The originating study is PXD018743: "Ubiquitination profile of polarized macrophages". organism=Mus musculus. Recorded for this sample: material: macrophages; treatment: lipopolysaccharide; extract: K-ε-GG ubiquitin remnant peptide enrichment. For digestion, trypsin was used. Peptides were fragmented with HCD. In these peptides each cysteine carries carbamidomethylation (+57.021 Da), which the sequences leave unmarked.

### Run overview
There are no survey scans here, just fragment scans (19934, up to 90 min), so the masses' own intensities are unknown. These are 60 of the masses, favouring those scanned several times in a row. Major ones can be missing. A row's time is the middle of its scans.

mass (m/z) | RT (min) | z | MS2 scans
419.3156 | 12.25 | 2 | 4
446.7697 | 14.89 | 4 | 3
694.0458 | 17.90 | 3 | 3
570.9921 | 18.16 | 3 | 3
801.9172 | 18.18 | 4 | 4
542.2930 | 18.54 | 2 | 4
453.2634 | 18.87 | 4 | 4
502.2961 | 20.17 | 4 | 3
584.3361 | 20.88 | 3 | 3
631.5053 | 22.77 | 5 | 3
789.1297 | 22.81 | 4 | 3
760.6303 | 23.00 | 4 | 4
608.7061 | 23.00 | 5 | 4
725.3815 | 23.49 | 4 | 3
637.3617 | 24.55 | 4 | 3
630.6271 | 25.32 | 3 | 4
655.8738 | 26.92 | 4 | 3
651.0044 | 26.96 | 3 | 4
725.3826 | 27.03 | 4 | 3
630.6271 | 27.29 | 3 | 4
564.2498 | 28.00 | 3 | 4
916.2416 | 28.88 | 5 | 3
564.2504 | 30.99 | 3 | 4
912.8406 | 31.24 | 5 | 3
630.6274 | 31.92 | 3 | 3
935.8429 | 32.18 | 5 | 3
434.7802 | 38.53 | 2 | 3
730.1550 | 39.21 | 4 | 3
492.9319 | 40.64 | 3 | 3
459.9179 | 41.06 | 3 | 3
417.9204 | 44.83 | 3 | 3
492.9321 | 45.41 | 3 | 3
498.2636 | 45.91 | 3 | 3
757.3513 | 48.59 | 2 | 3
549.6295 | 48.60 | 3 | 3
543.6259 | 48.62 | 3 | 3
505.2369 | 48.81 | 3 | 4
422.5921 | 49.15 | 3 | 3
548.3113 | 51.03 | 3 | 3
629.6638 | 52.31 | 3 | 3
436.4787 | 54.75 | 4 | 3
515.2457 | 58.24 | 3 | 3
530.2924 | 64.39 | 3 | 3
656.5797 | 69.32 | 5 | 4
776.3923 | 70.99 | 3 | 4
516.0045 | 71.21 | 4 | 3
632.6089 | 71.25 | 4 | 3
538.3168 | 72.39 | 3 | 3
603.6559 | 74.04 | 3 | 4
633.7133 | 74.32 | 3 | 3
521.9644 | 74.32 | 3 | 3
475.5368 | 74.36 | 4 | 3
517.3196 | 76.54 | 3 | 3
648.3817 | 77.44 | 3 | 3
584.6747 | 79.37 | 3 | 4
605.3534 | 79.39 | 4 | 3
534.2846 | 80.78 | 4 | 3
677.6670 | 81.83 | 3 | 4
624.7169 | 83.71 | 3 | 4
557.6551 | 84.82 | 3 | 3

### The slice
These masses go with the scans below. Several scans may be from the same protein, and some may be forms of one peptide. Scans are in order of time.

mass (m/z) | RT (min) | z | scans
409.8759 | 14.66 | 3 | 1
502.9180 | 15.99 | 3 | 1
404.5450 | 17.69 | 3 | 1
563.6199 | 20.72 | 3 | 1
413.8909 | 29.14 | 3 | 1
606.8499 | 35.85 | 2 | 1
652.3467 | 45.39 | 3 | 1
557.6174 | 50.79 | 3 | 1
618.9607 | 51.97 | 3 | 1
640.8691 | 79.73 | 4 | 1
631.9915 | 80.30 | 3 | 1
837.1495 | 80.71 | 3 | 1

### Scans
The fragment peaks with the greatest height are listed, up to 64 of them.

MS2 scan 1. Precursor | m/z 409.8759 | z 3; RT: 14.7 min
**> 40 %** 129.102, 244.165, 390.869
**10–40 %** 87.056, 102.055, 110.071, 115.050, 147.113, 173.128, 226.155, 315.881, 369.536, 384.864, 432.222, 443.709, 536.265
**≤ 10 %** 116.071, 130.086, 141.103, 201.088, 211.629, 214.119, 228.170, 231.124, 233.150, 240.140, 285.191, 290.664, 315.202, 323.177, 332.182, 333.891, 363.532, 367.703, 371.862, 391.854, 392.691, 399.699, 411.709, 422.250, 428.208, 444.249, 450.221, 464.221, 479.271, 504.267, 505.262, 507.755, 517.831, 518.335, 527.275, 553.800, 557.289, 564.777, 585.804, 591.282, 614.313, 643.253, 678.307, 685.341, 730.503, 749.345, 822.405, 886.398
Proposed sequence: VK(gg)HASM(ox)AEPK
Confidence: 99%
From: Beta-2-microglobulin (B2m, P01887)
Annotated peaks: 102.055 is imm(E); 110.071 is imm(H); 129.102 is y1-H2O; 130.086 is y1-NH3; 147.113 is y1; 226.155 is y2-H2O; 240.140 is b3 2+; 244.165 is y2; 392.691 is b6 2+; 411.709 is y8-CH4SO 2+; 428.208 is b7 2+; 443.709 is y8 2+; 444.249 is y4; 479.271 is b3; 564.777 is y9 2+; 591.282 is y5; 614.313 is p 2+; 678.307 is y6; 749.345 is y7; 822.405 is y8-CH4SO; 886.398 is y8

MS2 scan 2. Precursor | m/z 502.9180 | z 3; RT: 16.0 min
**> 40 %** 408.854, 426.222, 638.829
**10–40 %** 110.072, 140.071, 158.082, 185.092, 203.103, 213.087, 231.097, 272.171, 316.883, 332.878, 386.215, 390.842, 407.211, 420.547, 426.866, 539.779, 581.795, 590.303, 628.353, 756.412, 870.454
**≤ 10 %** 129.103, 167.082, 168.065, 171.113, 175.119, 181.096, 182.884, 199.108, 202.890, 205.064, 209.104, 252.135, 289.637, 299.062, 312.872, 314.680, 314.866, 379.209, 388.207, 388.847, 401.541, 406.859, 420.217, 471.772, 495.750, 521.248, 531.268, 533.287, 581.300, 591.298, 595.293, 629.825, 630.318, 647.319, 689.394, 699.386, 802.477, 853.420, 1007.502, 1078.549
Proposed sequence: no confident match

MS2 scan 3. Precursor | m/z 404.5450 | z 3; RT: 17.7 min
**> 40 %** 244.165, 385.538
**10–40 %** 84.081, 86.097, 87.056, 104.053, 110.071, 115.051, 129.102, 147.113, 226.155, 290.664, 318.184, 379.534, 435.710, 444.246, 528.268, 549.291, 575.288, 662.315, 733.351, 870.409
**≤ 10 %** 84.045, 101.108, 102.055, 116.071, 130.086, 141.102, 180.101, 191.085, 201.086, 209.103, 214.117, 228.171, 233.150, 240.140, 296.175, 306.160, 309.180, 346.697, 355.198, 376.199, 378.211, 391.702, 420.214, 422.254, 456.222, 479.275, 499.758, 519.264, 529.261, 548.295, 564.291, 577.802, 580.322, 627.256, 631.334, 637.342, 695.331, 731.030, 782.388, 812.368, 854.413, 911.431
Compared with scan 1, this peptide measures about 15.99 Da lighter. Shared peaks include that scan's b3, b3 2+, y1, y2 and y4. Shifted by that mass, divided by the ion's charge: that scan's b7 2+ to 420.214, y5 to 575.288, y6 to 662.315, y7 to 733.351, y8 to 870.409.
Proposed sequence: VK(gg)HASMAEPK
Confidence: 99%
From: Beta-2-microglobulin (B2m, P01887)
Annotated peaks: 84.045 is imm(E-H2O); 84.081 is imm(K-NH3); 101.108 is imm(K); 102.055 is imm(E); 104.053 is imm(M); 110.071 is imm(H); 129.102 is y1-H2O; 130.086 is y1-NH3; 147.113 is y1; 226.155 is y2-H2O; 240.140 is b3 2+; 244.165 is y2; 355.198 is y3-H2O; 420.214 is b7 2+; 435.710 is y8 2+; 444.246 is y4; 479.275 is b3; 575.288 is y5; 637.342 is b5; 662.315 is y6; 733.351 is y7; 870.409 is y8

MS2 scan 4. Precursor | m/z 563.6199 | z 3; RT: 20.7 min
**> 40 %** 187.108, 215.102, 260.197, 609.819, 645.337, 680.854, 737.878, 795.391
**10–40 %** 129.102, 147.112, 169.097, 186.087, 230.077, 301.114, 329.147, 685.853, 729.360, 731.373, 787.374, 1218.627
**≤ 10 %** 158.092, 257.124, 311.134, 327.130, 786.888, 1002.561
Proposed sequence: VDNAASEK(gg)NKEELK
Confidence: 60%
Other candidates: VDNAASEKNK(gg)EELK, probability 40%
Too few site-determining ions to place the modification firmly.
From: Cleavage stimulation factor subunit 2 (Cstf2, Q8BIQ5) (or a close relative)
Annotated peaks (best match): 129.102 is y1-H2O; 147.112 is y1; 158.092 is internal NA-CO; 186.087 is internal NA; 187.108 is a2; 215.102 is b2; 230.077 is internal DN; 257.124 is internal NAA; 260.197 is y2; 301.114 is internal DNA; 311.134 is b3-H2O; 329.147 is b3; 609.819 is y9 2+; 645.337 is y10 2+; 680.854 is y11 2+; 729.360 is y12-NH3 2+; 737.878 is y12 2+; 795.391 is y13 2+; 1002.561 is y7; 1218.627 is y9

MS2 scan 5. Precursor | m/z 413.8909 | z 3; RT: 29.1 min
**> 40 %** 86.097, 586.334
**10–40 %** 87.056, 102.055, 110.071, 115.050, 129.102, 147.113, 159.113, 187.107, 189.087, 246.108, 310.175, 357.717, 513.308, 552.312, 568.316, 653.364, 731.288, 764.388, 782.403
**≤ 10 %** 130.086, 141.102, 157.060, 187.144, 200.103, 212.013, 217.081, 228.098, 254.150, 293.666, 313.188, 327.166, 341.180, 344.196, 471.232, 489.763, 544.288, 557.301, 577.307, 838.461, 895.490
Proposed sequence: VSGTLETK(gg)YK
Confidence: 99%
From: Non-selective voltage-gated ion channel VDAC2 (Vdac2, Q60930)
Annotated peaks: 86.097 is imm(L/I); 102.055 is imm(E); 129.102 is y1-H2O; 130.086 is y1-NH3; 147.113 is y1; 159.113 is a2; 187.107 is b2; 228.098 is internal SGT-H2O; 246.108 is internal SGT; 310.175 is y2; 327.166 is b4-H2O; 489.763 is y7-H2O 2+; 552.312 is y3; 653.364 is y4; 764.388 is y5-H2O; 782.403 is y5; 895.490 is y6

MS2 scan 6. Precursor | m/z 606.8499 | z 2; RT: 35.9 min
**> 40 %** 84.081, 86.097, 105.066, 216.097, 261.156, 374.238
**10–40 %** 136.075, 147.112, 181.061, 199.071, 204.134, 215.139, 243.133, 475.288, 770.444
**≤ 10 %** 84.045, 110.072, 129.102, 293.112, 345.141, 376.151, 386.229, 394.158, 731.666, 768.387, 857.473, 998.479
Proposed sequence: ELLSPGIK(gg)NK
Confidence: 99%
From: Ubiquitin carboxyl-terminal hydrolase 10 (Usp10, P52479)
Annotated peaks: 84.045 is imm(E-H2O); 84.081 is imm(K-NH3); 86.097 is imm(L/I); 129.102 is y1-H2O; 147.112 is y1; 215.139 is a2; 243.133 is b2; 261.156 is y2; 770.444 is y6; 857.473 is y7

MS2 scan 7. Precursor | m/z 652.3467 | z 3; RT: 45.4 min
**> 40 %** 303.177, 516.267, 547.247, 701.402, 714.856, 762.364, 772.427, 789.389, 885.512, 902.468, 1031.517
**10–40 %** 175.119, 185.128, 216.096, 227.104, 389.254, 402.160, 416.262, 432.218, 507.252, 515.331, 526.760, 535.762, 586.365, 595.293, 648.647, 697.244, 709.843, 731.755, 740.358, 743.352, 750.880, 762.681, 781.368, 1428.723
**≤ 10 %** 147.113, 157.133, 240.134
Proposed sequence: KQEAK(gg)NQELADAVLAGR
Confidence: 80%
Other candidates: K(gg)QEAKNQELADAVLAGR, probability 15%
Too few site-determining ions to place the modification firmly.
From: Polyamine-modulated factor 1 (Pmf1, Q9CPV5)
Annotated peaks (best match): 175.119 is y1; 240.134 is b2-NH3; 303.177 is y3; 416.262 is y4; 515.331 is y5; 526.760 is b8-H2O 2+; 535.762 is b8 2+; 586.365 is y6; 701.402 is y7; 772.427 is y8; 885.512 is y9

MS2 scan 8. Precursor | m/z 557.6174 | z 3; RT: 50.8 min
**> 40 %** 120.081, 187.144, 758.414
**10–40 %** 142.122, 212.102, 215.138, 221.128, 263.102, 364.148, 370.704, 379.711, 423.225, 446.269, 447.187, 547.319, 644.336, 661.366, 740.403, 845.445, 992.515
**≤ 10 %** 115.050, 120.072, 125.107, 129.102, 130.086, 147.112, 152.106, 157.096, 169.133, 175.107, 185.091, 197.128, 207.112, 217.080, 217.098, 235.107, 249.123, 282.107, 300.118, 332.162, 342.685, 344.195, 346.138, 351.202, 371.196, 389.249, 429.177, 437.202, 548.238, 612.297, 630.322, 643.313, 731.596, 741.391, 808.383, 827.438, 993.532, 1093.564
Proposed sequence: LTFDTTFSPNTGK(gg)K
Confidence: 99%
From: Non-selective voltage-gated ion channel VDAC2 (Vdac2, Q60930)
Annotated peaks: 120.081 is imm(F); 129.102 is y1-H2O; 130.086 is y1-NH3; 147.112 is y1; 157.096 is internal SP-CO; 185.091 is internal SP; 187.144 is a2; 197.128 is b2-H2O; 207.112 is internal FS-CO; 212.102 is internal PN; 215.138 is b2; 217.080 is internal DT; 217.098 is internal FS-H2O; 221.128 is internal TF-CO; 235.107 is internal FS; 249.123 is internal TF; 263.102 is internal FD; 332.162 is internal FSP; 344.195 is b3-H2O; 346.138 is internal TFD-H2O; 364.148 is internal TFD; 370.704 is y6-H2O 2+; 371.196 is y6-NH3 2+; 379.711 is y6 2+; 389.249 is y2; 423.225 is y7 2+; 437.202 is internal TTFS; 446.269 is y3; 547.319 is y4; 644.336 is y5-NH3; 661.366 is y5; 740.403 is y6-H2O; 741.391 is y6-NH3; 758.414 is y6; 808.383 is b7-H2O; 827.438 is y7-H2O; 845.445 is y7; 992.515 is y8; 1093.564 is y9

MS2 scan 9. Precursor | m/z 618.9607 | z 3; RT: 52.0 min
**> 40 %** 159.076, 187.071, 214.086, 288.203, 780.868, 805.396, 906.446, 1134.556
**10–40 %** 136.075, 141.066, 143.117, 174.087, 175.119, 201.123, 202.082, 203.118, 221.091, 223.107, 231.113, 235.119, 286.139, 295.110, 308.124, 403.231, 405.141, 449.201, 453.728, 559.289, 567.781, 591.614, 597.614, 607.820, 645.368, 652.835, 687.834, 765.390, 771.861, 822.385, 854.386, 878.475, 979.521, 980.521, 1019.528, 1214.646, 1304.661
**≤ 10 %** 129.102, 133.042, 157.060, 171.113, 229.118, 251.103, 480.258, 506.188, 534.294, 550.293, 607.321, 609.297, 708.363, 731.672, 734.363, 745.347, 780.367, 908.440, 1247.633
Proposed sequence: GENSYGLDITCK(gg)DLR
Confidence: 99%
From: Myotubularin (Mtm1, Q9Z2C5)
Annotated peaks: 133.042 is imm(C(cam)); 136.075 is imm(Y); 143.117 is internal GL-CO; 159.076 is a2; 171.113 is internal GL; 174.087 is internal NS-CO; 175.119 is y1; 187.071 is b2; 201.123 is internal LD-CO; 202.082 is internal NS; 221.091 is internal YG; 223.107 is internal SY-CO; 229.118 is internal LD; 251.103 is internal SY; 286.139 is internal GLD; 288.203 is y2; 308.124 is internal SYG; 403.231 is y3; 449.201 is internal YGLD; 453.728 is y6 2+; 567.781 is y8 2+; 645.368 is y4; 652.835 is y10 2+; 734.363 is y11 2+; 805.396 is y5; 906.446 is y6; 1019.528 is y7; 1134.556 is y8; 1247.633 is y9; 1304.661 is y10

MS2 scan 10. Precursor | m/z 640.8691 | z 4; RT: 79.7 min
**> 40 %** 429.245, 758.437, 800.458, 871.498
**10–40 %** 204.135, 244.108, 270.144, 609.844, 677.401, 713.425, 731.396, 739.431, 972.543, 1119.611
Proposed sequence: SSLGWESLKKLLVFTASGVKPQGK
Confidence: 90%
From: Bifunctional polynucleotide phosphatase/kinase (Pnkp, Q9JLV6)
Annotated peaks: 204.135 is y2; 244.108 is internal GW; 270.144 is b3-H2O; 429.245 is y4; 609.844 is y12 2+; 677.401 is y19 3+; 713.425 is y7; 739.431 is y20 3+; 758.437 is y21 3+; 800.458 is y8; 871.498 is y9; 972.543 is y10; 1119.611 is y11

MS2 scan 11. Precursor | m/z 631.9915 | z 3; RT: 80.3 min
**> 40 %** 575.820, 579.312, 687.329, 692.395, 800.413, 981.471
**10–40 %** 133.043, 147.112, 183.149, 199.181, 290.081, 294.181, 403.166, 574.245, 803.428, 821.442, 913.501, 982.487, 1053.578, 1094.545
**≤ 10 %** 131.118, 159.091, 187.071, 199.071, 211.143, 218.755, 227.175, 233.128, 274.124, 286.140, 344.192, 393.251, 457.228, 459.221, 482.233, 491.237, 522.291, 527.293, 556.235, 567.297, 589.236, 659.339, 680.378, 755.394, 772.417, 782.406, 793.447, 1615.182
Proposed sequence: TK(gg)DDIIICEIGEVFK
Confidence: 99%
From: Sorting and assembly machinery component 50 homolog (Samm50, Q8BGH2)
Annotated peaks: 133.043 is imm(C(cam)); 147.112 is y1; 187.071 is internal GE; 199.181 is internal II-CO; 227.175 is internal II; 286.140 is internal GEV; 290.081 is internal CE; 294.181 is y2; 344.192 is b2; 393.251 is y3; 403.166 is internal ICE; 457.228 is internal DDII; 459.221 is b3; 482.233 is y8-H2O 2+; 491.237 is y8 2+; 522.291 is y4; 556.235 is b4-H2O; 574.245 is b4; 579.312 is y5; 687.329 is b5; 692.395 is y6; 772.417 is a6; 782.406 is b6-H2O; 800.413 is b6; 803.428 is y7-H2O; 821.442 is y7; 913.501 is b7; 981.471 is y8; 1094.545 is y9

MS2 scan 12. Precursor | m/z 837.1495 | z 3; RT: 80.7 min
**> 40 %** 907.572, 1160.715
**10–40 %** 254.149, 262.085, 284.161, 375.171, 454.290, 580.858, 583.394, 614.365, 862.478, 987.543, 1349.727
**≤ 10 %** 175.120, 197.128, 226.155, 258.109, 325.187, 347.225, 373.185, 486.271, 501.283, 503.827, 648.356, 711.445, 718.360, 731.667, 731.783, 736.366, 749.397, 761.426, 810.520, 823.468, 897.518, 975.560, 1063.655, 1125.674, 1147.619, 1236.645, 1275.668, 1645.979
Proposed sequence: TCLITFKPGAFIPGVPVQPVVLR
Confidence: 99%
From: Lysophosphatidylcholine acyltransferase 1 (Lpcat1, Q3TFD2)
Annotated peaks: 175.120 is y1; 197.128 is internal VP; 226.155 is internal KP; 254.149 is internal PGV; 262.085 is b2; 325.187 is internal PVQ; 373.185 is internal PGAF; 375.171 is b3; 454.290 is y8 2+; 486.271 is internal PGAFI; 503.827 is y9 2+; 580.858 is y11 2+; 583.394 is y5; 711.445 is y6; 718.360 is b6-H2O; 736.366 is b6; 810.520 is y7; 907.572 is y8; 1063.655 is y10; 1160.715 is y11; 1236.645 is b11; 1349.727 is b12; 1645.979 is y16

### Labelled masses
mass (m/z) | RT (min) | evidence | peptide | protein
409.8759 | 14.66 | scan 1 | VK(gg)HASM(ox)AEPK | B2m
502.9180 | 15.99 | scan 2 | unknown | -
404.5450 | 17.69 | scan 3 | VK(gg)HASMAEPK | B2m
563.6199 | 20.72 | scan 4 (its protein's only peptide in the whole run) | VDNAASEK(gg)NKEELK (site uncertain) | Cstf2 (or a close relative) (rests on one peptide)
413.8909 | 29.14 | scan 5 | VSGTLETK(gg)YK | Vdac2
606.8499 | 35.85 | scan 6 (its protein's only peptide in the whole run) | ELLSPGIK(gg)NK | Usp10 (rests on one peptide)
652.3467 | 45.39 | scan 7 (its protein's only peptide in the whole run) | KQEAK(gg)NQELADAVLAGR (site uncertain) | Pmf1 (rests on one peptide)
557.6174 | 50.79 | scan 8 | LTFDTTFSPNTGK(gg)K | Vdac2
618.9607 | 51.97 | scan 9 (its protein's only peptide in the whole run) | GENSYGLDITCK(gg)DLR | Mtm1 (rests on one peptide)
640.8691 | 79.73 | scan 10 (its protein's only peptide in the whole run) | SSLGWESLKKLLVFTASGVKPQGK | Pnkp (rests on one peptide)
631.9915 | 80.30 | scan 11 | TK(gg)DDIIICEIGEVFK | Samm50
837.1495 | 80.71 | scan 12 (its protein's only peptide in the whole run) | TCLITFKPGAFIPGVPVQPVVLR | Lpcat1 (rests on one peptide)

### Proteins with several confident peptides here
- Scans 5 and 8: 2 peptides of Non-selective voltage-gated ion channel VDAC2 (Vdac2, Q60930). These scans cover residues 66-75 and 109-122 of its 295 residues.